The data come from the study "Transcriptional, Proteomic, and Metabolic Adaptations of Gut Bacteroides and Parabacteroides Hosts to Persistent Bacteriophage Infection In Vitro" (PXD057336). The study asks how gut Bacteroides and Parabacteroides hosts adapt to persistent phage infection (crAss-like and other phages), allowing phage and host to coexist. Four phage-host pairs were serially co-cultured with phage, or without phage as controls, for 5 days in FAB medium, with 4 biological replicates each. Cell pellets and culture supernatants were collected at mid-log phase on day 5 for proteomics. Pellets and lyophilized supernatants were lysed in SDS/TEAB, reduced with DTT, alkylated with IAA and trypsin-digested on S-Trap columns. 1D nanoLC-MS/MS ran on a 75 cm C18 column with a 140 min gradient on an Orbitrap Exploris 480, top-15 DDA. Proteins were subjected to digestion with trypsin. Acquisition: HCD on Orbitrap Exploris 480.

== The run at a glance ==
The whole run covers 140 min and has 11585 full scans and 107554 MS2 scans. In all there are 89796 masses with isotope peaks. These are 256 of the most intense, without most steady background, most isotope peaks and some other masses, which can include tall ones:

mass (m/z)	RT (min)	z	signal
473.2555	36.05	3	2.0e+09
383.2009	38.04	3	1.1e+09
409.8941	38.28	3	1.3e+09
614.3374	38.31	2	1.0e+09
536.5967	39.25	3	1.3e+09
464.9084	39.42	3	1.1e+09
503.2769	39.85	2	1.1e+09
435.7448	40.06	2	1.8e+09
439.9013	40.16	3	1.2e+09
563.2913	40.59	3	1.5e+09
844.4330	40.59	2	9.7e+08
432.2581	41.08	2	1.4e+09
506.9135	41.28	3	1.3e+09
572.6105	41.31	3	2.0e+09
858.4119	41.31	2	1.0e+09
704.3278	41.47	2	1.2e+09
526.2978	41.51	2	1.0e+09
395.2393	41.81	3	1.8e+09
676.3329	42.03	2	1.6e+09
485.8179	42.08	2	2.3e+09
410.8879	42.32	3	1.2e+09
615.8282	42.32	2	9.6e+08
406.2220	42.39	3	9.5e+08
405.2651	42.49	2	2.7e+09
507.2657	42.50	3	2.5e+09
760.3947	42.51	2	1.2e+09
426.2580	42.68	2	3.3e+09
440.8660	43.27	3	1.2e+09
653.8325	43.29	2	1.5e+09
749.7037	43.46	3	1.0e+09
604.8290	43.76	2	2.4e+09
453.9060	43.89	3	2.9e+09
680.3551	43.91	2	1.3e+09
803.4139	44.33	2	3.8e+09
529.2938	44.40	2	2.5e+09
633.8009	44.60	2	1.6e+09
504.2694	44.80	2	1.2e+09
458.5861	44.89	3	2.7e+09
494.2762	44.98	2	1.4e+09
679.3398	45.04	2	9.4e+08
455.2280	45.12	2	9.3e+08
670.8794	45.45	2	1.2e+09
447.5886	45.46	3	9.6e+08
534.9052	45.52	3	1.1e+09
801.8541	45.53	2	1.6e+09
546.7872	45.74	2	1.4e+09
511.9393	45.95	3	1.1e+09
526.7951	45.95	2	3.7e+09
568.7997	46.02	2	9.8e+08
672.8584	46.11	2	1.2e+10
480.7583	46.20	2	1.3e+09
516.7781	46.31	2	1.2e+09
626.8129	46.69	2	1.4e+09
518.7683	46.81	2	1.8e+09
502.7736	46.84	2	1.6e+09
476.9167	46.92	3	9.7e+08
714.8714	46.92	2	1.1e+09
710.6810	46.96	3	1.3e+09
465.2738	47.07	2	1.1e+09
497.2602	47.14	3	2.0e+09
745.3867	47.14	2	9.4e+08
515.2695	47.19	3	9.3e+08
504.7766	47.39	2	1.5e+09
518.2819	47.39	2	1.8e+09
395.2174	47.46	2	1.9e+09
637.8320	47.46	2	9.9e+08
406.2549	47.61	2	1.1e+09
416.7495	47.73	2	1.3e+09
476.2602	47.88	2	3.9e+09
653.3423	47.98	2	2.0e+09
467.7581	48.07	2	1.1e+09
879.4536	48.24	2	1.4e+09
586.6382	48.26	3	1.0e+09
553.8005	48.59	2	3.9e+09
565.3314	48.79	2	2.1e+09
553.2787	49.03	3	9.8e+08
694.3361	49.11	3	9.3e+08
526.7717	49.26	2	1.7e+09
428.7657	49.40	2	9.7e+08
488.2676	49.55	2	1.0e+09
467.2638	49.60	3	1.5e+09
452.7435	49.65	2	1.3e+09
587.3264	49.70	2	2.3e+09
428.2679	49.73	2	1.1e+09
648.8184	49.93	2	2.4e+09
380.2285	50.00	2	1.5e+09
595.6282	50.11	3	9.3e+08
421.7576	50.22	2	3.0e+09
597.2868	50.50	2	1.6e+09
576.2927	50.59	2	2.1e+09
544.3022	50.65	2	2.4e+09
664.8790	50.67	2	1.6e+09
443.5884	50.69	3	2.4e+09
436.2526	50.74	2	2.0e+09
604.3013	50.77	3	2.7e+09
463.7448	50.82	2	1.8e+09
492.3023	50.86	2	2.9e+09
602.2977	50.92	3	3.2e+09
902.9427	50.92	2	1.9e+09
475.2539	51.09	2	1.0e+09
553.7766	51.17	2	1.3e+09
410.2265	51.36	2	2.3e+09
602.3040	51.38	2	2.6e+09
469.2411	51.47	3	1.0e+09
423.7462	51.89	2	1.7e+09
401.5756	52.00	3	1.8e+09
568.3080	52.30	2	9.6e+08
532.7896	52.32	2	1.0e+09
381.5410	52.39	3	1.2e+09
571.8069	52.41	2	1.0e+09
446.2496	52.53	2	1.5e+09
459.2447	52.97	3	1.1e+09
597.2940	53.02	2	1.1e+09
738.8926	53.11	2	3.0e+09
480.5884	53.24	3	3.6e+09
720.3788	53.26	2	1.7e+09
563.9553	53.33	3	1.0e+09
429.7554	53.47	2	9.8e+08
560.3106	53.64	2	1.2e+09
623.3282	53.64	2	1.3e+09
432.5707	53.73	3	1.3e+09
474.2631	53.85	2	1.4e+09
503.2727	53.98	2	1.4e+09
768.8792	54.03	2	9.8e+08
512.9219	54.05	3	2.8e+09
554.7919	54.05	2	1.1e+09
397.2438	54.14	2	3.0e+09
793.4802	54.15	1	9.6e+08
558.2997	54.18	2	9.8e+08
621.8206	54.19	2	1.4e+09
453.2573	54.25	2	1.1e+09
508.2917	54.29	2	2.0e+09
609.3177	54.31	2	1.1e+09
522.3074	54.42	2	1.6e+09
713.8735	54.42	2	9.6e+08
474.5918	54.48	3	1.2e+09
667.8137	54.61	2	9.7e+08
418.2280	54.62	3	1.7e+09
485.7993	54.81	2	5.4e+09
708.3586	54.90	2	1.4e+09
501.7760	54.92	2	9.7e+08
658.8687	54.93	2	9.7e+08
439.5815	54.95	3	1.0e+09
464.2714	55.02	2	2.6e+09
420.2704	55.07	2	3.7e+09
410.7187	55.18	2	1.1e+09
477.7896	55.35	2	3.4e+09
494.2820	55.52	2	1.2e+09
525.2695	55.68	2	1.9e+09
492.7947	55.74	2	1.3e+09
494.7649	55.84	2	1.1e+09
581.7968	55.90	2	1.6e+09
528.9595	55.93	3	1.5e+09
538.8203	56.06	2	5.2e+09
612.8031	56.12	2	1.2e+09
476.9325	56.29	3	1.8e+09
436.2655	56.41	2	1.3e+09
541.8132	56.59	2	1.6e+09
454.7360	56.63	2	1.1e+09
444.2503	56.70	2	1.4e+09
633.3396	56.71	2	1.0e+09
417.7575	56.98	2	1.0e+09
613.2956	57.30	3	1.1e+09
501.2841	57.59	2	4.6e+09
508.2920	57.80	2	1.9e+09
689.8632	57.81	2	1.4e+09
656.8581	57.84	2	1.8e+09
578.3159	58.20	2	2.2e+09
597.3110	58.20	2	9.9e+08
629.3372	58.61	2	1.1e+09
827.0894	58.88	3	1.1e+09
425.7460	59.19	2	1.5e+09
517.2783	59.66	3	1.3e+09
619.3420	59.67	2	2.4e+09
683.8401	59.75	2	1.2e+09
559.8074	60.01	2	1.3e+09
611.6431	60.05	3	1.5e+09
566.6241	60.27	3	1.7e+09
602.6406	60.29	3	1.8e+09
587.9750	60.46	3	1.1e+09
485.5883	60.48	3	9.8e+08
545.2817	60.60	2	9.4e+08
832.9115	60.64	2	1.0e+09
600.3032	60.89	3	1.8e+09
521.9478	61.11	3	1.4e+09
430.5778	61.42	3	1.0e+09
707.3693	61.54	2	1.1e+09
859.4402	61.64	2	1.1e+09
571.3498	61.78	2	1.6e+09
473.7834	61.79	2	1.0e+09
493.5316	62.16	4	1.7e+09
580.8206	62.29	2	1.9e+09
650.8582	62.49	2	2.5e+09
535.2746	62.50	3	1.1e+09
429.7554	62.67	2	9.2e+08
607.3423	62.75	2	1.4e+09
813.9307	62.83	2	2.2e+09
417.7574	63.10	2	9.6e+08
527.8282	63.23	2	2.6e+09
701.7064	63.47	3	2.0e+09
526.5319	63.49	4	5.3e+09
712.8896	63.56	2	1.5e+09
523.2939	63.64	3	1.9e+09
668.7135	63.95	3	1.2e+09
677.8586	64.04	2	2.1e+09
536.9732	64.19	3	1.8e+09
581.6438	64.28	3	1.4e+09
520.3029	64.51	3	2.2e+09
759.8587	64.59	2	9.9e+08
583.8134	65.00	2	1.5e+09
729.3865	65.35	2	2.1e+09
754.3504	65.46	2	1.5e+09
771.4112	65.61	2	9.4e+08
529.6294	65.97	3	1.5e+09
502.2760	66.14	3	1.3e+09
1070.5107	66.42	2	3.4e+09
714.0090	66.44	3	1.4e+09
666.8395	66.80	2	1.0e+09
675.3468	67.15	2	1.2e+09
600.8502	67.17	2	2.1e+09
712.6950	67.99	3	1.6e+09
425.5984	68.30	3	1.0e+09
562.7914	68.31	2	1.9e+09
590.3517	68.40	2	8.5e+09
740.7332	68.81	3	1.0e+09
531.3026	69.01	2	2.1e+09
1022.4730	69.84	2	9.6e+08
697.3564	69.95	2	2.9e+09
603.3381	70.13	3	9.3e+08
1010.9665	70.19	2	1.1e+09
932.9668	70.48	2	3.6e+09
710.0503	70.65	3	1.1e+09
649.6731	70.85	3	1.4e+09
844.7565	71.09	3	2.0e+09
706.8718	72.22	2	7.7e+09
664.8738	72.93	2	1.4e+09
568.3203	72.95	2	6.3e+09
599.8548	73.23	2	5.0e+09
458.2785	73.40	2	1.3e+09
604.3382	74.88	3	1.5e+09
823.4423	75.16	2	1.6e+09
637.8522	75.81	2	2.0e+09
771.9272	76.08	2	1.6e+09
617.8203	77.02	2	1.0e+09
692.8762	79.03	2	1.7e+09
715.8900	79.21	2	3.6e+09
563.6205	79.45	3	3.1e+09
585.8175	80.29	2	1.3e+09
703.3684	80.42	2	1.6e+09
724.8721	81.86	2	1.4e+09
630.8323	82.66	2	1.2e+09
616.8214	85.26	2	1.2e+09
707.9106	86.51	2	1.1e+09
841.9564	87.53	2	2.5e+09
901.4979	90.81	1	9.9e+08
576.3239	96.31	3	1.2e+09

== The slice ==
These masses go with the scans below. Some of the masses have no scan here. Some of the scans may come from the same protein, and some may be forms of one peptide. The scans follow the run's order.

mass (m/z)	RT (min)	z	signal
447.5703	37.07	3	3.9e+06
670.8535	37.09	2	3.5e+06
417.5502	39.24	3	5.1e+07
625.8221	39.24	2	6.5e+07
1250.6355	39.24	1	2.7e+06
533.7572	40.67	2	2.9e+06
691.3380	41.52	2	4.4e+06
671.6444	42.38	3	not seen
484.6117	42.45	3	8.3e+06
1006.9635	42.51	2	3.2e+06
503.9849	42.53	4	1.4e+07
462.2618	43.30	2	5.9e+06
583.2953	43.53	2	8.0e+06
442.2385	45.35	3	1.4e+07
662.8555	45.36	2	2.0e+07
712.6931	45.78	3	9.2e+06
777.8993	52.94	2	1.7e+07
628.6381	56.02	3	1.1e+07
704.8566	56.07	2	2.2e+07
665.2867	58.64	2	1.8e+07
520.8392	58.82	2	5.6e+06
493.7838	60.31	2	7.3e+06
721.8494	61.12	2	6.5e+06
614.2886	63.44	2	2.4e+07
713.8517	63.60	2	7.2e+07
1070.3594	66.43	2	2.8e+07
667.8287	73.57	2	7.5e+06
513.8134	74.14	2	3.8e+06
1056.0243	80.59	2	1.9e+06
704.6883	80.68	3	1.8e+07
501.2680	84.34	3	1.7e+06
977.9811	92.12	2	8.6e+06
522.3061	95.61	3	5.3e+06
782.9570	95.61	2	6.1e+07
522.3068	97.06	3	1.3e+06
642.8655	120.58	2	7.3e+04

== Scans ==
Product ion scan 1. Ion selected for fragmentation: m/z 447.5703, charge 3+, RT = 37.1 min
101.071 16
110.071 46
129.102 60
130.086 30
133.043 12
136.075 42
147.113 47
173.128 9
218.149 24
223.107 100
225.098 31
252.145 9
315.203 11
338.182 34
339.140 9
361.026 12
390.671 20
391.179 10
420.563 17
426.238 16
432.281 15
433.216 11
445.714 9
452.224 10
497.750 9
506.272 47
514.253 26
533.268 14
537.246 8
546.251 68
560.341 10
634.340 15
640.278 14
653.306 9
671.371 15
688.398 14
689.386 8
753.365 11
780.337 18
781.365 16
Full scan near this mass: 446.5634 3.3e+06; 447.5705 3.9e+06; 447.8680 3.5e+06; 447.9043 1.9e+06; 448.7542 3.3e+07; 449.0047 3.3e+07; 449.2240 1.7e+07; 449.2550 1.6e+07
Fragment assignments: y1 at 147.113, y2 at 218.149, y4 at 432.281, y5 at 560.341, y6 at 688.398, b2 at 225.098, b3 at 338.182, b5 at 506.272, b6 at 653.306, b7 at 781.365, y1-H2O at 129.102, y1-NH3 at 130.086, y6-NH3 at 671.371, a7 at 753.365, prec-CH4SO^3 at 426.238, imm. Q at 101.071, imm. H at 110.071
Putative peptide: SHIPAM(+15.99)QQTLAK 99%
Protein: 2-C-methyl-D-erythritol 2,4-cyclodiphosphate synthase (ispF, A0A4Q5HC06, Bacteroides intestinalis)

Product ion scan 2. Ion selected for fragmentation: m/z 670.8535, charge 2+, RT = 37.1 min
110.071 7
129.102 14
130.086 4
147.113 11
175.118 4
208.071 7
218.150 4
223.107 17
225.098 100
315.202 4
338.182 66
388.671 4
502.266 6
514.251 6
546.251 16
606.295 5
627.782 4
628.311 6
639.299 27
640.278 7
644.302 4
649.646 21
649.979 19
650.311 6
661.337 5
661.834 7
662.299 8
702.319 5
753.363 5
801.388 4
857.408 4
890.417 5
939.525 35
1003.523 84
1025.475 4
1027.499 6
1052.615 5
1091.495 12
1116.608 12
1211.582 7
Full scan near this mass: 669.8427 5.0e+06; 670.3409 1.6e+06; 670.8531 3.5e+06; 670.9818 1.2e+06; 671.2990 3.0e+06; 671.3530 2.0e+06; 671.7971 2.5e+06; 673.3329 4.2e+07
The same neutral mass as scan 1, in a different charge state and at about the same time. Recurring here: that scan's b2, b3, y1 and y2.
Fragment assignments: y1 at 147.113, y2 at 218.150, y9 at 1003.523, y9^2 at 502.266, y10 at 1116.608, b2 at 225.098, b3 at 338.182, y1-H2O at 129.102, y1-NH3 at 130.086, y9-CH4SO at 939.525, y10-CH4SO at 1052.615, imm. H at 110.071
Putative peptide: SHIPAM(+15.99)QQTLAK 90%
Protein: 2-C-methyl-D-erythritol 2,4-cyclodiphosphate synthase (ispF, A0A4Q5HC06, Bacteroides intestinalis)
Probable co-eluting peptide: SYGGSHIVM(+15.99)SC(+57.02)K [z=2] - y5 at 640.278, b7 at 702.319, y6 at 753.363, b8 at 801.388, y7 at 890.417, y10 at 1091.495

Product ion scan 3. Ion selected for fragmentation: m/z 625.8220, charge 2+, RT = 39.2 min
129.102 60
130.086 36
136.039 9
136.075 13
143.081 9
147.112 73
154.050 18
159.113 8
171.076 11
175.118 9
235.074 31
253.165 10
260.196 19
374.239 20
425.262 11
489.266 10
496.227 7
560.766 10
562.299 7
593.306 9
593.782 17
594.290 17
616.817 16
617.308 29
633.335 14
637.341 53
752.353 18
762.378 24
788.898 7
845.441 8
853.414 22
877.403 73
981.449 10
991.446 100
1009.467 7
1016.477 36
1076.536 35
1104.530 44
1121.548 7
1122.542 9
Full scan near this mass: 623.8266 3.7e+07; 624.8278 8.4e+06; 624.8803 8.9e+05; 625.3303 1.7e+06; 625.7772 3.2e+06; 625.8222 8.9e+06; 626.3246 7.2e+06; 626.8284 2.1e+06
Fragment assignments: y1 at 147.112, y2 at 260.196, y3 at 374.239, y4 at 489.266, y8 at 981.449, b4 at 562.299, b5 at 633.335, b6 at 762.378, b7 at 877.403, b8 at 991.446, b8^2 at 496.227, b9 at 1104.530, y1-H2O at 129.102, y1-NH3 at 130.086, y9-NH3^2 at 560.766, b2-NH3 at 253.165, a9 at 1076.536, prec-H2O^2 at 616.817, prec-NH3^2 at 617.308, imm. Y at 136.075
Putative peptide: LREYAEDNLK 99%
Protein: Uncharacterized protein (DWW10_17325, A0A412Y091, Bacteroides intestinalis)
Probable co-eluting peptide: SM(+15.99)YTDPDHLR [z=2] - y1 at 175.118, b2 at 235.074, y3 at 425.262, y5 at 637.341, y7 at 853.414, y8 at 1016.477

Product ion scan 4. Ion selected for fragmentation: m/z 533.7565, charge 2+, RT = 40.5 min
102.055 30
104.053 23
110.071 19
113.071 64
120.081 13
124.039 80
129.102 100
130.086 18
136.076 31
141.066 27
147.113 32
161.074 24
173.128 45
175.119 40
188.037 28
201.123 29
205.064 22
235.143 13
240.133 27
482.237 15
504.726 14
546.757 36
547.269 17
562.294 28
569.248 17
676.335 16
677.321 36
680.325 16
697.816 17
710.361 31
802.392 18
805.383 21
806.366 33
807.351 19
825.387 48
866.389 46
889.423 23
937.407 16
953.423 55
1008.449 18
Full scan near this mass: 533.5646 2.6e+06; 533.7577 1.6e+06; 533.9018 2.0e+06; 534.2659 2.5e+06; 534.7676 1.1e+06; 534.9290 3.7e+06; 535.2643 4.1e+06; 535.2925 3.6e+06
Fragment assignments: y1 at 147.113, y6 at 680.325, y8 at 866.389, y9 at 953.423, b2 at 201.123, y1-H2O at 129.102, y1-NH3 at 130.086, y8-CH4SO at 802.392, y9-CH4SO at 889.423, b3-H2O at 240.133, a2 at 173.128, imm. E at 102.055, imm. M at 104.053
Putative peptide: LSGESLM(+15.99)GEK 90%
Protein: Uridylate kinase (pyrH, A0AB37MBM4, Bacteroides intestinalis)

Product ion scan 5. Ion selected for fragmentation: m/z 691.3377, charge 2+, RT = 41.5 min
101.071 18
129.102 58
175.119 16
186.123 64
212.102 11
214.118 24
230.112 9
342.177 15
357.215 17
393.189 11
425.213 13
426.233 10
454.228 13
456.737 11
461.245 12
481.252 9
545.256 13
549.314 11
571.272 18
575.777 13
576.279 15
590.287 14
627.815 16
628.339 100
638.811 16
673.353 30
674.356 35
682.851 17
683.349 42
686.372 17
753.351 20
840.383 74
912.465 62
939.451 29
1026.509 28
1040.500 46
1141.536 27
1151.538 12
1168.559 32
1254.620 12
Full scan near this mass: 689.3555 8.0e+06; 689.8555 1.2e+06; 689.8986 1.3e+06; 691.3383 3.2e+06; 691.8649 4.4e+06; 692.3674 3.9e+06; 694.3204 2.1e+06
Fragment assignments: y1 at 175.119, y4 at 461.245, y5 at 590.287, y6 at 753.351, y7 at 840.383, y8 at 939.451, y9 at 1040.500, y10 at 1168.559, b2 at 214.118, b3 at 342.177, y10-NH3 at 1151.538, y10-H2O^2 at 575.777, b4-H2O at 425.213, a2 at 186.123, imm. Q at 101.071, y10-H2O^2 13C at 576.279
Putative peptide: NVQTVSYETQGR 99%
Protein: Gylcosyl hydrolase 115 C-terminal domain-containing protein (DWX27_15810, A0A3E4KZ17, Bacteroides intestinalis)

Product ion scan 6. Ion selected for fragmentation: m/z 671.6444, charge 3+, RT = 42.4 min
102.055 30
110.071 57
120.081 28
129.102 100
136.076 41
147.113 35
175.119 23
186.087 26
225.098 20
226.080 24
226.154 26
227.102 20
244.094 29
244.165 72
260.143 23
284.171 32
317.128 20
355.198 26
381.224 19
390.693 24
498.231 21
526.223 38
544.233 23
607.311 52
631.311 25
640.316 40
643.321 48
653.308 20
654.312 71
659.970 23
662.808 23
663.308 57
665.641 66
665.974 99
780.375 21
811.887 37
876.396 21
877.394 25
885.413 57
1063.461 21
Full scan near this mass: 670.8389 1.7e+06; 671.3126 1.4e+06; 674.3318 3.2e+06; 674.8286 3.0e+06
Fragment assignments: y1 at 147.113, y2 at 244.165, y3 at 381.224, y5 at 643.321, y6 at 780.375, y6^2 at 390.693, y14^2 at 811.887, y15^2 at 885.413, b2 at 244.094, b9 at 1063.461, y1-H2O at 129.102, y2-H2O at 226.154, b2-H2O at 226.080, a1 at 102.055, prec-H2O^3 at 665.641, prec-NH3^3 at 665.974, imm. H at 110.071, imm. F at 120.081
Putative peptide: ENFNEDRTGVAHFDHPK 99%
Protein: Uncharacterized protein (DWW10_17325, A0A412Y091, Bacteroides intestinalis)

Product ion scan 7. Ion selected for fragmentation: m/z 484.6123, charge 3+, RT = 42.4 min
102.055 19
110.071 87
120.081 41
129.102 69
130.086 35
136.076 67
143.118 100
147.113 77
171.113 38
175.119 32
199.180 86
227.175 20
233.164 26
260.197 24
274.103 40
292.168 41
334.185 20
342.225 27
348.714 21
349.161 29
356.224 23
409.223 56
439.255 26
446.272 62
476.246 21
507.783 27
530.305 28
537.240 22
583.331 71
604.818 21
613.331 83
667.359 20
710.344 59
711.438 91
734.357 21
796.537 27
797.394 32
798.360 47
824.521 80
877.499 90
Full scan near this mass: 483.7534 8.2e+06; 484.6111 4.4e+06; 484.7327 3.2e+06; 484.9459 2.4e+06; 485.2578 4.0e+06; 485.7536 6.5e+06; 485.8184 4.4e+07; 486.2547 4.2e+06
Fragment assignments: y1 at 175.119, y5 at 530.305, y6 at 667.359, y6^2 at 334.185, y8 at 877.499, y8^2 at 439.255, y9^2 at 507.783, y11^2 at 613.331, y11^3 at 409.223, b2 at 227.175, y11-NH3^2 at 604.818, a2 at 199.180, PNH internal at 349.161, imm. H at 110.071
Putative peptide: LLPNHPIHGGQLR 99%
Protein: Gylcosyl hydrolase 115 C-terminal domain-containing protein (DWX27_15810, A0A3E4KZ17, Bacteroides intestinalis)

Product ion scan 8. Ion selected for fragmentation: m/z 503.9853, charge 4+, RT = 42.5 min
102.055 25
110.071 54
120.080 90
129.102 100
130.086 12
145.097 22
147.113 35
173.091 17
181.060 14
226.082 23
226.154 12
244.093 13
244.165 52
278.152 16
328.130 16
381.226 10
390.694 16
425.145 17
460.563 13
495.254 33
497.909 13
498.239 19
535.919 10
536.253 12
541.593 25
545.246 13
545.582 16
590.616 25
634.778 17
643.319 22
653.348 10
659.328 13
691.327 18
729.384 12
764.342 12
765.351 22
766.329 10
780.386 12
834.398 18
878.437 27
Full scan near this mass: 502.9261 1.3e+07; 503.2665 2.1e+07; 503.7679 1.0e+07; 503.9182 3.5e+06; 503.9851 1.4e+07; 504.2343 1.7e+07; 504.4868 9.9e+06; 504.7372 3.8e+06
The same neutral mass as scan 6, at another charge and at about the same time. Recurring here: that scan's b2, y1, y2, y3, y5 and y6^2.
Fragment assignments: y1 at 147.113, y2 at 244.165, y3 at 381.226, y5 at 643.319, y6^2 at 390.694, y12^3 at 460.563, y14^3 at 541.593, y15^3 at 590.616, b2 at 244.093, y1-H2O at 129.102, y1-NH3 at 130.086, y2-H2O at 226.154, y9-H2O^2 at 495.254, b2-H2O at 226.082, a1 at 102.055, imm. H at 110.071, imm. F at 120.080
Putative peptide: ENFNEDRTGVAHFDHPK 99%
Protein: Uncharacterized protein (DWW10_17325, A0A412Y091, Bacteroides intestinalis)

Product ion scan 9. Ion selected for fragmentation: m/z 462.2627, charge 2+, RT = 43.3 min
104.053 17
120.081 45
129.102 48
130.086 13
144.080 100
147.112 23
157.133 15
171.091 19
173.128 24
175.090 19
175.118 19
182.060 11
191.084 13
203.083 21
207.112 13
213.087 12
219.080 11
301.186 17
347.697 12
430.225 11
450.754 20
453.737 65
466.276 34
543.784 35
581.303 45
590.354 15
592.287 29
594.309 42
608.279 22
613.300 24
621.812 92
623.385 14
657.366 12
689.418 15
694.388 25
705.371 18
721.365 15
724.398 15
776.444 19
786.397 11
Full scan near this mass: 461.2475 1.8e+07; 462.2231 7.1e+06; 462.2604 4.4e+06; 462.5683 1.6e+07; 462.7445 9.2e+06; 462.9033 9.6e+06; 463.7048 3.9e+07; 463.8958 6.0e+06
Fragment assignments: y1 at 147.112, y5 at 590.354, y6 at 689.418, y7 at 776.444, y1-H2O at 129.102, y1-NH3 at 130.086, a2 at 207.112, imm. F at 120.081
Putative peptide: FSVSIDKK 90%
Protein: Gylcosyl hydrolase 115 C-terminal domain-containing protein (DWX27_15810, A0A3E4KZ17, Bacteroides intestinalis)

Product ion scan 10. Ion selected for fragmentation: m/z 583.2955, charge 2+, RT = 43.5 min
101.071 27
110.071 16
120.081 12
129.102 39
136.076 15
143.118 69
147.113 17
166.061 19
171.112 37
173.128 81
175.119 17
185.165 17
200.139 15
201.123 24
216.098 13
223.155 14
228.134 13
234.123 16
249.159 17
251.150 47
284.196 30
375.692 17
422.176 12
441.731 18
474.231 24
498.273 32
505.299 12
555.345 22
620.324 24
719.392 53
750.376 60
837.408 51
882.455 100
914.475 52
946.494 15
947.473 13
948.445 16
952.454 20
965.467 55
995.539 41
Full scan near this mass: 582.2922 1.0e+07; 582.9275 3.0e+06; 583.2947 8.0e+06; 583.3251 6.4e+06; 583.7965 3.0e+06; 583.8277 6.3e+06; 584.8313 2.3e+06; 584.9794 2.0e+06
Fragment assignments: y1 at 175.119, y6 at 750.376, y6^2 at 375.692, y7 at 837.408, y8 at 965.467, b2 at 201.123, y8-NH3 at 948.445, y8-H2O^2 at 474.231, a2 at 173.128, imm. Q at 101.071, imm. Y at 136.076
Putative peptide: TVQSPSVEYR 90%
Protein: Gylcosyl hydrolase 115 C-terminal domain-containing protein (DWX27_15810, A0A3E4KZ17, Bacteroides intestinalis)
Probable co-eluting peptide: GIIYVDKTEK [z=2] - y1 at 147.113, b2 at 171.112, b3 at 284.196, y4 at 505.299, y5 at 620.324, y6 at 719.392, y7 at 882.455, y8 at 995.539

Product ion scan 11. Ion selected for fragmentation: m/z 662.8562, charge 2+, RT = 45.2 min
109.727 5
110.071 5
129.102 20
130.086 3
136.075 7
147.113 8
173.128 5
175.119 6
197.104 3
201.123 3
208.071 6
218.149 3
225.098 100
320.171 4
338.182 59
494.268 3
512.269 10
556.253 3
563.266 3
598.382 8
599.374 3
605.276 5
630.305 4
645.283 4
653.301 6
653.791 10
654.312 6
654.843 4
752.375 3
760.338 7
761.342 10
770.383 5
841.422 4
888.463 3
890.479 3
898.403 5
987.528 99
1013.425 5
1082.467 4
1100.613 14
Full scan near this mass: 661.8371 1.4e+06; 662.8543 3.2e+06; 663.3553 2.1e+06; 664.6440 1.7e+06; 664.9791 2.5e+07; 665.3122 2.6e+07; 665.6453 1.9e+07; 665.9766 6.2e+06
Against scan 1, the neutral mass is about 15.99 Da lighter. Recurring here: scan 1's b2, b3, y1 and y2.
Fragment assignments: y1 at 147.113, y2 at 218.149, y8 at 890.479, y9 at 987.528, y9^2 at 494.268, y10 at 1100.613, b2 at 225.098, b3 at 338.182, y1-H2O at 129.102, y1-NH3 at 130.086, y2-NH3 at 201.123, b3-H2O at 320.171, a2 at 197.104, PAMQQ internal at 556.253, imm. H at 110.071
Putative peptide: SHIPAMQQTLAK 90%
Protein: 2-C-methyl-D-erythritol 2,4-cyclodiphosphate synthase (ispF, A0A4Q5HC06, Bacteroides intestinalis)

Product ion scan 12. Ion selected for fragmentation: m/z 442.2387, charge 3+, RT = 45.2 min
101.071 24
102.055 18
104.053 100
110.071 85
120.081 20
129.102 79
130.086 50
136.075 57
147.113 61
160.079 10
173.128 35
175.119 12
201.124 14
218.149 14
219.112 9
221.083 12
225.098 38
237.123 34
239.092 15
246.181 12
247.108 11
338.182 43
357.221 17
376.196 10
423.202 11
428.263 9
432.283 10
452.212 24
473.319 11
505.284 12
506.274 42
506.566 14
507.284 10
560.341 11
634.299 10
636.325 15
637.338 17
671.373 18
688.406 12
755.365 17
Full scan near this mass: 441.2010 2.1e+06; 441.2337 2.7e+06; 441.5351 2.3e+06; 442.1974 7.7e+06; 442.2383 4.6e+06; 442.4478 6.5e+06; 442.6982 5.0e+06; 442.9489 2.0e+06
The same neutral mass as scan 11, in a different charge state and at about the same time. Shared peaks include scan 11's b2, b3, y1 and y2.
Fragment assignments: y1 at 147.113, y2 at 218.149, y4 at 432.283, y5 at 560.341, y6 at 688.406, b2 at 225.098, b3 at 338.182, b5 at 506.274, y1-H2O at 129.102, y1-NH3 at 130.086, y2-NH3 at 201.124, y6-NH3 at 671.373, imm. Q at 101.071, imm. M at 104.053, imm. H at 110.071
Putative peptide: SHIPAMQQTLAK 99%
Protein: 2-C-methyl-D-erythritol 2,4-cyclodiphosphate synthase (ispF, A0A4Q5HC06, Bacteroides intestinalis)

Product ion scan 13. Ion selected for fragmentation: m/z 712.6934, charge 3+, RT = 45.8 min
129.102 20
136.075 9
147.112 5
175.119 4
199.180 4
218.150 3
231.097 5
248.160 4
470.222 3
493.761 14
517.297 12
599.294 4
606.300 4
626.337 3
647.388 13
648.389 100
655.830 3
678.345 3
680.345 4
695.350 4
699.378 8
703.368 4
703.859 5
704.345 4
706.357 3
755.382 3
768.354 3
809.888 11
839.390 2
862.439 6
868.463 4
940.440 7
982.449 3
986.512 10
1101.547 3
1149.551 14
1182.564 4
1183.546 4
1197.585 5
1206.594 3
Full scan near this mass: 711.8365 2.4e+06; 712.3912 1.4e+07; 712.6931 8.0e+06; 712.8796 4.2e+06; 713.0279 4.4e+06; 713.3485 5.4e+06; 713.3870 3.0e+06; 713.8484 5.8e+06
Fragment assignments: y1 at 147.112, y2 at 248.160, y5 at 517.297, y9 at 986.512, y9^2 at 493.761, y10 at 1101.547, b7 at 699.378, b8 at 862.439, b11 at 1149.551, b15^2 at 809.888, y1-H2O at 129.102, prec-H2O^3 at 706.357, DPEK internal at 470.222, imm. Y at 136.075
Putative peptide: GTRVDGIYTADPEKDPTATK picked at isotope +1 90%
Protein: Uridylate kinase (pyrH, A0AB37MBM4, Bacteroides intestinalis)

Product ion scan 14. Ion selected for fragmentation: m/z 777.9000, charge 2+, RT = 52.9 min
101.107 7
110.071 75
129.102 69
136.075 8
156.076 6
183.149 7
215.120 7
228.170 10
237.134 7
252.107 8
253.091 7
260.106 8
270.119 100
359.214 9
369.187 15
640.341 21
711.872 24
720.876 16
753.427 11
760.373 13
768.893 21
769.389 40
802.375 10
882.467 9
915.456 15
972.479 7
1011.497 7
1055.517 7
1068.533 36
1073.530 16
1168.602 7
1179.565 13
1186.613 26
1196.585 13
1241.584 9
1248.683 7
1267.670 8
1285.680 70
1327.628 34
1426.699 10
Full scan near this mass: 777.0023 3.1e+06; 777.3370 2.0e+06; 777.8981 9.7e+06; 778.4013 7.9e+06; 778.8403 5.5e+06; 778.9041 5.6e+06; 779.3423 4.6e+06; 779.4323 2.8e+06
Fragment assignments: y2 at 270.119, y3 at 369.187, y6 at 640.341, y7 at 753.427, y8 at 882.467, y10 at 1068.533, y11 at 1196.585, y12 at 1327.628, y13 at 1426.699, b2 at 228.170, b3 at 359.214, b7 at 802.375, b8 at 915.456, b9 at 972.479, b10 at 1073.530, b11 at 1186.613, b12 at 1285.680, b13^2 at 711.872, y2-H2O at 252.107, y2-NH3 at 253.091, y11-NH3 at 1179.565, b10-H2O at 1055.517, b11-H2O at 1168.602, b12-H2O at 1267.670, a1 at 101.107, prec-H2O^2 at 768.893, prec-NH3^2 at 769.389, VH internal at 237.134, MQ internal at 260.106, imm. H at 110.071
Putative peptide: KVMQGEEIGTLVHN 99%
Protein: Uridylate kinase (pyrH, A0AB37MBM4, Bacteroides intestinalis)

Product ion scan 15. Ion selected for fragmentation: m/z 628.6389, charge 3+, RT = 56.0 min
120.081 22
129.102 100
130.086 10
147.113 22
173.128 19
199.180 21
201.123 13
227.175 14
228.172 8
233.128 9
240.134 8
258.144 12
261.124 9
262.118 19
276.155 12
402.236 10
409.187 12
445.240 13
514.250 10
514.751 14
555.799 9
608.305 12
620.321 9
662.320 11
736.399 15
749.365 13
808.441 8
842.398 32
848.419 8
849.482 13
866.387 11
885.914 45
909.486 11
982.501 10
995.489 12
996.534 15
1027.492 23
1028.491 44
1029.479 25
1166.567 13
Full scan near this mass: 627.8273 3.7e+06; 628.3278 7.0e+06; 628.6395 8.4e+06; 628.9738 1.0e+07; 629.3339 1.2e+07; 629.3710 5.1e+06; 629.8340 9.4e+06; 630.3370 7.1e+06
Fragment assignments: y1 at 147.113, y2 at 276.155, y10 at 1166.567, y13^2 at 749.365, y15^2 at 842.398, y16^2 at 885.914, b2 at 201.123, b3 at 258.144, b12^2 at 662.320, y1-H2O at 129.102, y1-NH3 at 130.086, b3-H2O at 240.134, a2 at 173.128
Putative peptide: LSGESLMGEKQYGIDEK 99%
Protein: Uridylate kinase (pyrH, A0AB37MBM4, Bacteroides intestinalis)
Probable co-eluting peptide: FNFIKYPNSK [z=2] - b2 at 262.118, b3 at 409.187, y4 at 445.240, y5 at 608.305, y6 at 736.399, y7 at 849.482

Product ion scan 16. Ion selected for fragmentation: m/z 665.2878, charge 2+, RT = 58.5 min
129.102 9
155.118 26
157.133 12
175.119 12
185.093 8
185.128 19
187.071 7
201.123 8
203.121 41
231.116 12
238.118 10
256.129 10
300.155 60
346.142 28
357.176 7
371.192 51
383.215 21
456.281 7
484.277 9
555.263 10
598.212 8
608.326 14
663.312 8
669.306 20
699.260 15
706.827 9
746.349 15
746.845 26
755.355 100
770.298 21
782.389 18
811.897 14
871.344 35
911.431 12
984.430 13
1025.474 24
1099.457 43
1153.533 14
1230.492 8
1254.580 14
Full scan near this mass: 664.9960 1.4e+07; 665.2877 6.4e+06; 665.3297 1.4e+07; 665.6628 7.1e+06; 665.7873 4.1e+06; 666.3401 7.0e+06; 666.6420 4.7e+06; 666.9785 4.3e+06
Fragment assignments: y4 at 598.212, y5 at 699.260, y6 at 770.298, y7 at 871.344, y8 at 984.430, y9 at 1099.457, y10 at 1230.492, b2 at 231.116, b3 at 346.142, y1-H2O at 129.102, a2 at 203.121
Putative peptide: VMDLTATC(+57.02)MC(+57.02)K 99%
Protein: Uridylate kinase (pyrH, A0AB37MBM4, Bacteroides intestinalis)
Probable co-eluting peptide: ADIALPSATQNELNGDHAR [z=3] - y1 at 175.119, b2 at 187.071, b3 at 300.155, b4 at 371.192, y3 at 383.215, b5 at 484.277, y5 at 555.263, y6 at 669.306, y7 at 782.389, y8 at 911.431, y9 at 1025.474, y10 at 1153.533, y11 at 1254.580

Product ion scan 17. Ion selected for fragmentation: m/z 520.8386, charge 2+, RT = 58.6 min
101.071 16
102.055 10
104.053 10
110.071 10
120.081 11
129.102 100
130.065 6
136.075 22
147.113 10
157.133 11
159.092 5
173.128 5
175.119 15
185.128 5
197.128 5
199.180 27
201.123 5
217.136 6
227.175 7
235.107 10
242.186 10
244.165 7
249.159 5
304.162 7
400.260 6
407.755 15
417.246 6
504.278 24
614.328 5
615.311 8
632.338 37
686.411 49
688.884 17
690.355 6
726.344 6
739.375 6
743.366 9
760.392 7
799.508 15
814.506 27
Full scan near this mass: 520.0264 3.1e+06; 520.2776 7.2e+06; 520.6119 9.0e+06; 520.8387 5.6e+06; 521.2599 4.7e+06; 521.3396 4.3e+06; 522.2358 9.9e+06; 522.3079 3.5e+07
Fragment assignments: no assignments
Putative peptide: no reliable match

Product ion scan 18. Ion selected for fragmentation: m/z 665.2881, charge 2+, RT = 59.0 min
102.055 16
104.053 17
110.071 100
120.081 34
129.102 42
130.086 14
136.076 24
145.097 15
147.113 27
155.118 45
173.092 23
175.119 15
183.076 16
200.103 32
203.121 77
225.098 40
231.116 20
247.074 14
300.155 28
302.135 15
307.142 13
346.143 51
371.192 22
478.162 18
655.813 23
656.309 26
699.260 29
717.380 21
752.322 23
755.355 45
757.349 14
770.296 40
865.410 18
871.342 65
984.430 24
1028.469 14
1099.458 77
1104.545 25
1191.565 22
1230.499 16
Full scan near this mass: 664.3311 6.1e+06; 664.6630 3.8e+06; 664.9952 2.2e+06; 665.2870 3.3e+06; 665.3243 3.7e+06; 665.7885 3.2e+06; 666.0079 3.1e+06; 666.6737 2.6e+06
Same precursor as scan 16 and at about the same time. Shared peaks include that scan's b2, b3, y5, y6, y7, y8, y9 and y10.
Fragment assignments: y1 at 147.113, y2 at 307.142, y5 at 699.260, y6 at 770.296, y7 at 871.342, y8 at 984.430, y9 at 1099.458, y10 at 1230.499, b2 at 231.116, b3 at 346.143, y1-H2O at 129.102, y1-NH3 at 130.086, a2 at 203.121, imm. M at 104.053
Putative peptide: VMDLTATC(+57.02)MC(+57.02)K 99%
Protein: Uridylate kinase (pyrH, A0AB37MBM4, Bacteroides intestinalis)

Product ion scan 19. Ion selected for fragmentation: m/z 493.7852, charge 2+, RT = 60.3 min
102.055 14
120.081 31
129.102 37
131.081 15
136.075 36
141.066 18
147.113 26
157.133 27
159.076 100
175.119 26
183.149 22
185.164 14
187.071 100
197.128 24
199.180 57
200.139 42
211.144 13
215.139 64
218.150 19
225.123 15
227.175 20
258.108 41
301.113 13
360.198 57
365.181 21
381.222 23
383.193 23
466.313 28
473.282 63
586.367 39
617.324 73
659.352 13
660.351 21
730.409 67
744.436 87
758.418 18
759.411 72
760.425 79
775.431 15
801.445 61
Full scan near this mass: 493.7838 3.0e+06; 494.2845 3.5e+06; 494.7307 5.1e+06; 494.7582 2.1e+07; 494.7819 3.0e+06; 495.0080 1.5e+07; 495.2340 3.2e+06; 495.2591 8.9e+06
Fragment assignments: y1 at 175.119, y3 at 360.198, y4 at 473.282, y5 at 586.367, y7 at 744.436, b2-H2O at 225.123, b4-H2O at 383.193, a1 at 102.055, a2 at 215.139
Putative peptide: ELGTLLGQR 99%
Protein: Cytokinin riboside 5'-monophosphate phosphoribohydrolase (EAJ06_21990, A0A4Q5H4J0, Bacteroides intestinalis)

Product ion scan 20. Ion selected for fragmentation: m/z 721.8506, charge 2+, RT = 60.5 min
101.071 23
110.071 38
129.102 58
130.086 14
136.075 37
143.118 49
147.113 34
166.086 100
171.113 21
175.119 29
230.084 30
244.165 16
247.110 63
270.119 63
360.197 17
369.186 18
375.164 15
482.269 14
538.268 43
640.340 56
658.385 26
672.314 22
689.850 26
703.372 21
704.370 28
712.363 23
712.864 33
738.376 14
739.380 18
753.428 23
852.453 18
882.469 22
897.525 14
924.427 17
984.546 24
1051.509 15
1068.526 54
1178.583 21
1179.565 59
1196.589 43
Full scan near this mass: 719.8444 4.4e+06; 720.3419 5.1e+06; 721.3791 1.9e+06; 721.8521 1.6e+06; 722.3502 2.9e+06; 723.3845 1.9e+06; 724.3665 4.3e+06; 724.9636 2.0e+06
Relative to scan 14, the neutral mass is about 112.10 Da lighter. Recurring here: scan 14's y2, y3, y6, y7, y8, y10 and y11. Shifted by that mass: scan 14's b3 to 247.110 (b2 here).
Fragment assignments: y2 at 270.119, y3 at 369.186, y4 at 482.269, y6 at 640.340, y7 at 753.428, y8 at 882.469, y10 at 1068.526, y11 at 1196.589, y12^2 at 672.314, b2 at 247.110, b3 at 375.164, y10-NH3 at 1051.509, y11-H2O at 1178.583, y11-NH3 at 1179.565, prec-CH4SO^2 at 689.850, IG-CO internal at 143.118, IG internal at 171.113, imm. Q at 101.071, imm. H at 110.071
Putative peptide: VM(+15.99)QGEEIGTLVHN 99%
Protein: Uridylate kinase (pyrH, A0AB37MBM4, Bacteroides intestinalis)

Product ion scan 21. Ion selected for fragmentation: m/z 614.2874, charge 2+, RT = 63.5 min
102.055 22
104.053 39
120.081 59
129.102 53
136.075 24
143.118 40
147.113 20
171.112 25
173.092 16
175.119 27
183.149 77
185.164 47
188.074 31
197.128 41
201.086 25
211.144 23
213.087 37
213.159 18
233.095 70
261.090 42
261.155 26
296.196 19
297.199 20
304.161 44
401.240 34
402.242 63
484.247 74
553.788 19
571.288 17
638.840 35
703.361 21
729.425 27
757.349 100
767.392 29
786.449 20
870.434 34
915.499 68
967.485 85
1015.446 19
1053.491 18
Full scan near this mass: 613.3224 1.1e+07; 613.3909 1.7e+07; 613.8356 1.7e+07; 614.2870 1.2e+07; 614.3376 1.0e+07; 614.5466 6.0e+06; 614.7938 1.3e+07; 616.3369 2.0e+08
Fragment assignments: y1 at 147.113, y2 at 261.155, y4 at 571.288, y6 at 757.349, y7 at 870.434, y8 at 967.485, y8^2 at 484.247, b2 at 261.090, y1-H2O at 129.102, a2 at 233.095, imm. E at 102.055, imm. M at 104.053, imm. F at 120.081, imm. Y at 136.075
Putative peptide: MEPIGEFYNK 99%
Protein: Uridylate kinase (pyrH, A0AB37MBM4, Bacteroides intestinalis)

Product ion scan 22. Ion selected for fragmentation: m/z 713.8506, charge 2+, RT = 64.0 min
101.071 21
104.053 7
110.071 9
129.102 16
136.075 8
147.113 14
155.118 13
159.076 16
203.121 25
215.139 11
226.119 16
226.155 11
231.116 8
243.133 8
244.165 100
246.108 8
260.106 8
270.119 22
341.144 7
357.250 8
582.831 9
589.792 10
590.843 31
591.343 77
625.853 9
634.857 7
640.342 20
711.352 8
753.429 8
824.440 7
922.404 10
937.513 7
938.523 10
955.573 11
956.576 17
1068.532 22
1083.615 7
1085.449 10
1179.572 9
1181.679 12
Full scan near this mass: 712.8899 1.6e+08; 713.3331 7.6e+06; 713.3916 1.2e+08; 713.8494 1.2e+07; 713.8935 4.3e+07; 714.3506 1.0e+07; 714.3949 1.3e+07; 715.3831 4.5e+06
Against scan 20, this peptide measures about 16.00 Da lighter. Recurring here: that scan's y2, y6, y7 and y10. Shifted by that mass: that scan's b2 to 231.116.
Fragment assignments: y2 at 270.119, y6 at 640.342, y7 at 753.429, y10 at 1068.532, b2 at 231.116, y11-NH3 at 1179.572, y11-H2O^2 at 589.792, a2 at 203.121, imm. Q at 101.071, imm. M at 104.053, imm. H at 110.071
Putative peptide: VMQGEEIGTLVHN 90%
Protein: Uridylate kinase (pyrH, A0AB37MBM4, Bacteroides intestinalis)

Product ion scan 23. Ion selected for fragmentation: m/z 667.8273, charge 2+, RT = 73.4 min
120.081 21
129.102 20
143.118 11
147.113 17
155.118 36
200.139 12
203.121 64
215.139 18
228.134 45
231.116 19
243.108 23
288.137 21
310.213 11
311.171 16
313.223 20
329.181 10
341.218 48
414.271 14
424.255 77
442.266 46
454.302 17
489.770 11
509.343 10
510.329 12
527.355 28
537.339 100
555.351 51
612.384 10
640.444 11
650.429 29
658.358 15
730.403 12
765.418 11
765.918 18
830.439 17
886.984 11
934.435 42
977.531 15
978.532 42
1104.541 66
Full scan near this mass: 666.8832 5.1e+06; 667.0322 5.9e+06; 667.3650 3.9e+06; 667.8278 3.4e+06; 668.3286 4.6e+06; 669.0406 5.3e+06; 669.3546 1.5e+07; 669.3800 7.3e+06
Fragment assignments: y1 at 147.113, y8 at 934.435, y10 at 1104.541, b2 at 231.116, b3 at 288.137, y1-H2O at 129.102, a2 at 203.121
Putative peptide: VMGIDEDDISIK 90%
Protein: 2-C-methyl-D-erythritol 2,4-cyclodiphosphate synthase (ispF, A0A4Q5HC06, Bacteroides intestinalis)

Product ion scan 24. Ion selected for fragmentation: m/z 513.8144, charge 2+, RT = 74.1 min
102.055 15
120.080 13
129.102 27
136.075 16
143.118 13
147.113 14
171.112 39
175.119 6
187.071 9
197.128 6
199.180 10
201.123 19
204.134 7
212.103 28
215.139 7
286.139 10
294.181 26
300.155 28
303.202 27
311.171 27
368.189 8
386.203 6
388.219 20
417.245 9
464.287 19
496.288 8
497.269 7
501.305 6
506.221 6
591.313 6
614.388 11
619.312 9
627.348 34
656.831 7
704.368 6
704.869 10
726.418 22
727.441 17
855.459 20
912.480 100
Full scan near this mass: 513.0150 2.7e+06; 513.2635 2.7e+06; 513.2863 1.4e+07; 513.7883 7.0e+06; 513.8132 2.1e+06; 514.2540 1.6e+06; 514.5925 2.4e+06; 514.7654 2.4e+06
Fragment assignments: y1 at 147.113, y4 at 388.219, y5 at 501.305, y6 at 614.388, b2 at 187.071, b3 at 300.155, y1-H2O at 129.102
Putative peptide: ADIILLPGSK 90%
Protein: Cobyric acid synthase (cobQ, A6LBQ5, Parabacteroides distasonis)
Probable co-eluting peptide: IGEVYGIFK [z=2] - b2 at 171.112, y2 at 294.181, y4 at 464.287, b6 at 619.312, y5 at 627.348, y6 at 726.418, y7 at 855.459, y8 at 912.480

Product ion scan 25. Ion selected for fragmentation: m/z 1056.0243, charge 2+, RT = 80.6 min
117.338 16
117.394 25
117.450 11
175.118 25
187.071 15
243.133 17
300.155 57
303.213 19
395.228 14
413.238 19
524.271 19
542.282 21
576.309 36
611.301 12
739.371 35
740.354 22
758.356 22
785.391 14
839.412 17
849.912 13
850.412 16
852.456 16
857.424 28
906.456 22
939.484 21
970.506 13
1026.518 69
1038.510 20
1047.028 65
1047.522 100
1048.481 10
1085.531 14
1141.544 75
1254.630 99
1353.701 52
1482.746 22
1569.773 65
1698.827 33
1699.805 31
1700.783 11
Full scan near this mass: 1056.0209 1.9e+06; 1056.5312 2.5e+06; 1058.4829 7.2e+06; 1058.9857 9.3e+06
Fragment assignments: y1 at 175.118, y2 at 303.213, y5 at 576.309, y6 at 739.371, y7 at 852.456, y8 at 939.484, y9 at 1026.518, y10 at 1141.544, y11 at 1254.630, y12 at 1353.701, y13 at 1482.746, y14 at 1569.773, y14^2 at 785.391, y15 at 1698.827, y15^2 at 849.912, y16^2 at 906.456, b2 at 187.071, b3 at 300.155, b4 at 413.238, b5 at 542.282, b7 at 758.356, b8 at 857.424, b9 at 970.506, b10 at 1085.531, b4-H2O at 395.228, b5-H2O at 524.271, b6-H2O at 611.301, b8-H2O at 839.412, prec-H2O^2 at 1047.028, prec-NH3^2 at 1047.522, LE internal at 243.133, y15^2 13C at 850.412
Putative peptide: EGLLESEVLDSSLYGSEKR 99%
Protein: Uncharacterized protein (DWW10_17325, A0A412Y091, Bacteroides intestinalis)

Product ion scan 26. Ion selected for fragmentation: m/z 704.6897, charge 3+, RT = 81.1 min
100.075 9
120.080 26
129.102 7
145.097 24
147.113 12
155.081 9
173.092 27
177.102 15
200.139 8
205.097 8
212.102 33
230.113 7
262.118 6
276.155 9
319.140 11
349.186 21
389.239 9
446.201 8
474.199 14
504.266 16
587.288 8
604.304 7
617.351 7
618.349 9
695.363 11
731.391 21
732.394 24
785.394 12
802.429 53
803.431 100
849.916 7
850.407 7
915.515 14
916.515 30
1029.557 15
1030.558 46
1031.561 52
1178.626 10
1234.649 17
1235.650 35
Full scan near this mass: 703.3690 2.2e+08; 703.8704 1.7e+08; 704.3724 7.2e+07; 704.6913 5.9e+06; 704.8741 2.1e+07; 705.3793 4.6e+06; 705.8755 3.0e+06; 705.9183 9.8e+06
Fragment assignments: y14^2 at 785.394, y15^2 at 849.916
Putative peptide: EGLLESEVLDSSLYGSEKR picked at isotope +1 60%
Protein: Uncharacterized protein (DWW10_17325, A0A412Y091, Bacteroides intestinalis), if the peptide is right

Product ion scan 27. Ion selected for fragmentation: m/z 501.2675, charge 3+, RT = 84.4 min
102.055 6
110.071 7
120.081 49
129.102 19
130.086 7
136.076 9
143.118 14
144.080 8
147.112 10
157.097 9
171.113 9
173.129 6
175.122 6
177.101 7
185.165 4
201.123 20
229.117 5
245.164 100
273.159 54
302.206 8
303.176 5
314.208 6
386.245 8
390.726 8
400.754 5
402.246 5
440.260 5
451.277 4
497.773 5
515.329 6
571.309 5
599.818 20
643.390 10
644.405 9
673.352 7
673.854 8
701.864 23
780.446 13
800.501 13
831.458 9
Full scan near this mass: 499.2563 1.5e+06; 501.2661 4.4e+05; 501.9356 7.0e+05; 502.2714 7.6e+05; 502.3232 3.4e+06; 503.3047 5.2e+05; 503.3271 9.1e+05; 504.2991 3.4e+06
Fragment assignments: y3 at 303.176, y4 at 402.246, y5 at 515.329, y6 at 643.390, y7 at 780.446, y7^2 at 390.726, y8^2 at 440.260, y9^2 at 497.773, y10^2 at 571.309, y11^2 at 599.818, y12^2 at 673.352, y13^2 at 701.864, b2 at 157.097, a2 at 129.102, imm. H at 110.071, imm. F at 120.081, y12^2 13C at 673.854
Putative peptide: VGFGFDVHQLVAGR 99%
Protein: a variant or close relative of 2-C-methyl-D-erythritol 2,4-cyclodiphosphate synthase (ispF, A0A4Q5HC06, Bacteroides intestinalis)

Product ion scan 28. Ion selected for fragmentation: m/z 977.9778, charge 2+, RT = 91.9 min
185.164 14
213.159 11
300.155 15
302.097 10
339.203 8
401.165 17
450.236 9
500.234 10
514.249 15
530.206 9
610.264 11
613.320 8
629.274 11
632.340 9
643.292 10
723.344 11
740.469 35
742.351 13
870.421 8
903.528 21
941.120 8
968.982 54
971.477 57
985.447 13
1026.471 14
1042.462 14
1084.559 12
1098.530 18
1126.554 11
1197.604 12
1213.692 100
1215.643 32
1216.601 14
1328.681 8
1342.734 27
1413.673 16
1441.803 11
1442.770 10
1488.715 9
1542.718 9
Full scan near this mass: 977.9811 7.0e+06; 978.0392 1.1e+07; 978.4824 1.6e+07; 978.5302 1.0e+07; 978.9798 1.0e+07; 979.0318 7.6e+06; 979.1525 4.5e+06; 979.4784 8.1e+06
Against scan 25, this peptide measures about 156.09 Da lighter. Shared peaks include scan 25's b3. Moved by the same mass: that scan's y9 to 870.421 (y8 here), y10 to 985.447 (y9 here), y11 to 1098.530 (y10 here), y12 to 1197.604 (y11 here), y14 to 1413.673 (y13 here).
Fragment assignments: y8 at 870.421, y9 at 985.447, y10 at 1098.530, y11 at 1197.604, y13 at 1413.673, y14 at 1542.718, b3 at 300.155
Putative peptide: EGLLESEVLDSSLYGSEK 90%
Protein: Uncharacterized protein (DWW10_17325, A0A412Y091, Bacteroides intestinalis)
Probable co-eluting peptide: IVGDEVEPNVYPIAQALK [z=2] - b2 at 213.159, b5 at 514.249, b6 at 613.320, y7 at 740.469, y8 at 903.528, y11 at 1213.692, y12 at 1342.734, y13 at 1441.803

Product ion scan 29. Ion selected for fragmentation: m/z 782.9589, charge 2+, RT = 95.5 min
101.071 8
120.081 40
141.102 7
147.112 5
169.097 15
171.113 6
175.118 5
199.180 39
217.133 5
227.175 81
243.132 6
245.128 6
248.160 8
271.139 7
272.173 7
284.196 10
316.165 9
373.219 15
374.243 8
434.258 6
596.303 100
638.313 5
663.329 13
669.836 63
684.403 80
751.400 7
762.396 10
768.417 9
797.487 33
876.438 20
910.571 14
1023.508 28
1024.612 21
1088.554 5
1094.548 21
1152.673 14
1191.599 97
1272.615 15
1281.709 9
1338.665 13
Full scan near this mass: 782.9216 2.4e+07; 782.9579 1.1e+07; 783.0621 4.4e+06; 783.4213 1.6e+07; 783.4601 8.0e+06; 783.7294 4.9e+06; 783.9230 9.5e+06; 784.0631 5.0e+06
Fragment assignments: y1 at 175.118, y2 at 272.173, y3 at 373.219, y6 at 684.403, y7 at 797.487, y8 at 910.571, y9 at 1024.612, y10 at 1152.673, y11 at 1281.709, b2 at 171.113, b3 at 284.196, b7 at 768.417, b6-NH3 at 638.313, b7-NH3 at 751.400, imm. Q at 101.071
Putative peptide: GLLEQNLLPTITPR 99%
Protein: Uncharacterized protein (DWW10_17325, A0A412Y091, Bacteroides intestinalis)

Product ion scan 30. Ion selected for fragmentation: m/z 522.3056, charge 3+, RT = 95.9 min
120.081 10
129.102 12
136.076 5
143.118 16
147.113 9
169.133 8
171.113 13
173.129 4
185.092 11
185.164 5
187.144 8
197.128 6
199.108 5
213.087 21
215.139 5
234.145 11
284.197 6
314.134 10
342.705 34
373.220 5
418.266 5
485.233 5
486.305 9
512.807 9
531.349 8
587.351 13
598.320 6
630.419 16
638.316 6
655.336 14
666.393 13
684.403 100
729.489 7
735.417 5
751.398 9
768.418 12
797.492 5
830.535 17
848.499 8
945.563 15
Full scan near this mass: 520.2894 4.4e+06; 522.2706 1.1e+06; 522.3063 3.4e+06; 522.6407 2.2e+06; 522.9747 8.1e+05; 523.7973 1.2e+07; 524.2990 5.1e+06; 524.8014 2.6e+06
The same neutral mass as scan 29, at another charge and at about the same time. Recurring here: scan 29's b2, b3, b7, y3, y6 and y7.
Fragment assignments: y3 at 373.220, y4 at 486.305, y5 at 587.351, y6 at 684.403, y6^2 at 342.705, y7 at 797.492, y9^2 at 512.807, b2 at 171.113, b3 at 284.197, b6 at 655.336, b7 at 768.418, y6-H2O at 666.393, b6-NH3 at 638.316, b7-NH3 at 751.398, a2 at 143.118, TI-CO internal at 187.144, TI-H2O internal at 197.128, PT internal at 199.108, TI internal at 215.139, LEQN internal at 485.233
Putative peptide: GLLEQNLLPTITPR 99%
Protein: Uncharacterized protein (DWW10_17325, A0A412Y091, Bacteroides intestinalis)

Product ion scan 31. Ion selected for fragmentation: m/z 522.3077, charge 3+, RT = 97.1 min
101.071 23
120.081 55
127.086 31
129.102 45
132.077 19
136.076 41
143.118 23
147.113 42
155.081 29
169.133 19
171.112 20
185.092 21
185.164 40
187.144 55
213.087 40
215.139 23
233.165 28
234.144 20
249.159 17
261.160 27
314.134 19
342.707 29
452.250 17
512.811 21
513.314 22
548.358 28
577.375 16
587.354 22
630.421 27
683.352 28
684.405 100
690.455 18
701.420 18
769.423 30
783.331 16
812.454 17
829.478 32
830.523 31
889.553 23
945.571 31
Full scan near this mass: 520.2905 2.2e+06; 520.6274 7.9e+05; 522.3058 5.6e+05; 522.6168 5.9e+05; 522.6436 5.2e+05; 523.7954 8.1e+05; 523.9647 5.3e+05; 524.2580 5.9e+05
The same precursor as scan 30. Recurring here: scan 30's b2, y5, y6, y6^2 and y9^2.
Fragment assignments: y5 at 587.354, y6 at 684.405, y6^2 at 342.707, y9^2 at 512.811, b2 at 171.112, a2 at 143.118, imm. Q at 101.071, y9^2 13C at 513.314
Putative peptide: GLLEQNLLPTITPR 90%
Protein: Uncharacterized protein (DWW10_17325, A0A412Y091, Bacteroides intestinalis)

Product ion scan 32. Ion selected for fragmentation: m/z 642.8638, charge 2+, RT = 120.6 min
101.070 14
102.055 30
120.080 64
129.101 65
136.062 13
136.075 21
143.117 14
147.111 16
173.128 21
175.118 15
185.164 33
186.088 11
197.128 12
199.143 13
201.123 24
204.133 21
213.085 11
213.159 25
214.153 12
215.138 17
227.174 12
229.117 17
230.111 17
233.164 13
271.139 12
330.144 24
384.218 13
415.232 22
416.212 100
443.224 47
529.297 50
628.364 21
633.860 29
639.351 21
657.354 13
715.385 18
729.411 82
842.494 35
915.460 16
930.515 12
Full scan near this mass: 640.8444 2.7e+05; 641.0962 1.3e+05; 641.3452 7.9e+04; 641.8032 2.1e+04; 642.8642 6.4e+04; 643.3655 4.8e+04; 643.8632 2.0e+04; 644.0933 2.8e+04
Fragment assignments: y1 at 147.111, y2 at 204.133, y4 at 416.212, y5 at 529.297, y6 at 628.364, y7 at 729.411, y8 at 842.494, b3 at 330.144, b4 at 443.224, b6 at 657.354, y1-H2O at 129.101, b6-H2O at 639.351, a4 at 415.232, prec-H2O^2 at 633.860, TV-CO internal at 173.128, VL-CO internal at 185.164, LT-H2O internal at 197.128, TV internal at 201.123, PD internal at 213.085, VL internal at 213.159, LT internal at 215.138, LL internal at 227.174, imm. Q at 101.070, imm. F at 120.080
Putative peptide: (-17.03)-QAFLLTVLPDGK 99%
Protein: Gylcosyl hydrolase 115 C-terminal domain-containing protein (DWX27_15810, A0A3E4KZ17, Bacteroides intestinalis)

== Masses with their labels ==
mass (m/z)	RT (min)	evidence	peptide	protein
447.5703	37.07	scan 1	SHIPAM(+15.99)QQTLAK	ispF
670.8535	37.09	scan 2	SHIPAM(+15.99)QQTLAK	ispF
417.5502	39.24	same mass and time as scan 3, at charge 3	LREYAEDNLK	Uncharacterized protein (A0A412Y091)
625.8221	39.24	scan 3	LREYAEDNLK	Uncharacterized protein (A0A412Y091)
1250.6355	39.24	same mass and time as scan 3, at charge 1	LREYAEDNLK	Uncharacterized protein (A0A412Y091)
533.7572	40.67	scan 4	LSGESLM(+15.99)GEK	pyrH
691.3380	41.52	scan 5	NVQTVSYETQGR	Gylcosyl hydrolase 115 C-terminal domain-containing protein (A0A3E4KZ17)
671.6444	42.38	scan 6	ENFNEDRTGVAHFDHPK	Uncharacterized protein (A0A412Y091)
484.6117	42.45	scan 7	LLPNHPIHGGQLR	Gylcosyl hydrolase 115 C-terminal domain-containing protein (A0A3E4KZ17)
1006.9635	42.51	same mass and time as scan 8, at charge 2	ENFNEDRTGVAHFDHPK	Uncharacterized protein (A0A412Y091)
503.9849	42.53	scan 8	ENFNEDRTGVAHFDHPK	Uncharacterized protein (A0A412Y091)
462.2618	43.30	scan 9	FSVSIDKK	Gylcosyl hydrolase 115 C-terminal domain-containing protein (A0A3E4KZ17)
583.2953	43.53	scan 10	TVQSPSVEYR	Gylcosyl hydrolase 115 C-terminal domain-containing protein (A0A3E4KZ17)
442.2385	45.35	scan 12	SHIPAMQQTLAK	ispF
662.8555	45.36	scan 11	SHIPAMQQTLAK	ispF
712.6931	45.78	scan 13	GTRVDGIYTADPEKDPTATK picked at isotope +1	pyrH
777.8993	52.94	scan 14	KVMQGEEIGTLVHN	pyrH
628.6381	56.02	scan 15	LSGESLMGEKQYGIDEK	pyrH
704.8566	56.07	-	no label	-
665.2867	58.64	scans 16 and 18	VMDLTATC(+57.02)MC(+57.02)K	pyrH
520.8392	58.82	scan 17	no label	-
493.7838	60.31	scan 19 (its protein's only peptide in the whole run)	ELGTLLGQR	Cytokinin riboside 5'-monophosphate phosphoribohydrolase (A0A4Q5H4J0) (rests on one peptide)
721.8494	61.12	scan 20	VM(+15.99)QGEEIGTLVHN	pyrH
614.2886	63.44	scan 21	MEPIGEFYNK	pyrH
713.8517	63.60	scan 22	VMQGEEIGTLVHN	pyrH
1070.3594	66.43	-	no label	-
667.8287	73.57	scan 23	VMGIDEDDISIK	ispF
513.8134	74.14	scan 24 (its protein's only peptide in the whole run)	ADIILLPGSK	cobQ (rests on one peptide)
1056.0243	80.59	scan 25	EGLLESEVLDSSLYGSEKR	Uncharacterized protein (A0A412Y091)
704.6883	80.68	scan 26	EGLLESEVLDSSLYGSEKR picked at isotope +1 (uncertain)	Uncharacterized protein (A0A412Y091), if the peptide is right
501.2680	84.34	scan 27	VGFGFDVHQLVAGR	a variant or close relative of ispF
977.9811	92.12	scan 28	EGLLESEVLDSSLYGSEK	Uncharacterized protein (A0A412Y091)
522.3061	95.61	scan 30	GLLEQNLLPTITPR	Uncharacterized protein (A0A412Y091)
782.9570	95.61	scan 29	GLLEQNLLPTITPR	Uncharacterized protein (A0A412Y091)
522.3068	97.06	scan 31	GLLEQNLLPTITPR	Uncharacterized protein (A0A412Y091)
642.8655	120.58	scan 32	(-17.03)-QAFLLTVLPDGK	Gylcosyl hydrolase 115 C-terminal domain-containing protein (A0A3E4KZ17)

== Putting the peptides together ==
- Scans 1, 2, 11, 12, 23 and 27: 3 peptides of 2-C-methyl-D-erythritol 2,4-cyclodiphosphate synthase (ispF, A0A4Q5HC06, Bacteroides intestinalis) or of its close relatives.
- Scans 3, 6, 8, 25, 28, 29, 30 and 31: 5 peptides of Uncharacterized protein (DWW10_17325, A0A412Y091, Bacteroides intestinalis). These scans cover residues 88-120, 122-131 and 138-154 of its 172 residues. Scan 26 may belong here too.
- Scans 4, 13, 14, 15, 16, 18, 20, 21 and 22: 7 peptides of Uridylate kinase (pyrH, A0AB37MBM4, Bacteroides intestinalis). These scans cover residues 11-27, 105-114, 159-178, 194-204 and 223-236 of its 236 residues.
- Scans 5, 7, 9, 10 and 32: 5 peptides of Gylcosyl hydrolase 115 C-terminal domain-containing protein (DWX27_15810, A0A3E4KZ17, Bacteroides intestinalis). These scans cover residues 95-106, 155-164 and 700-732 of its 778 residues.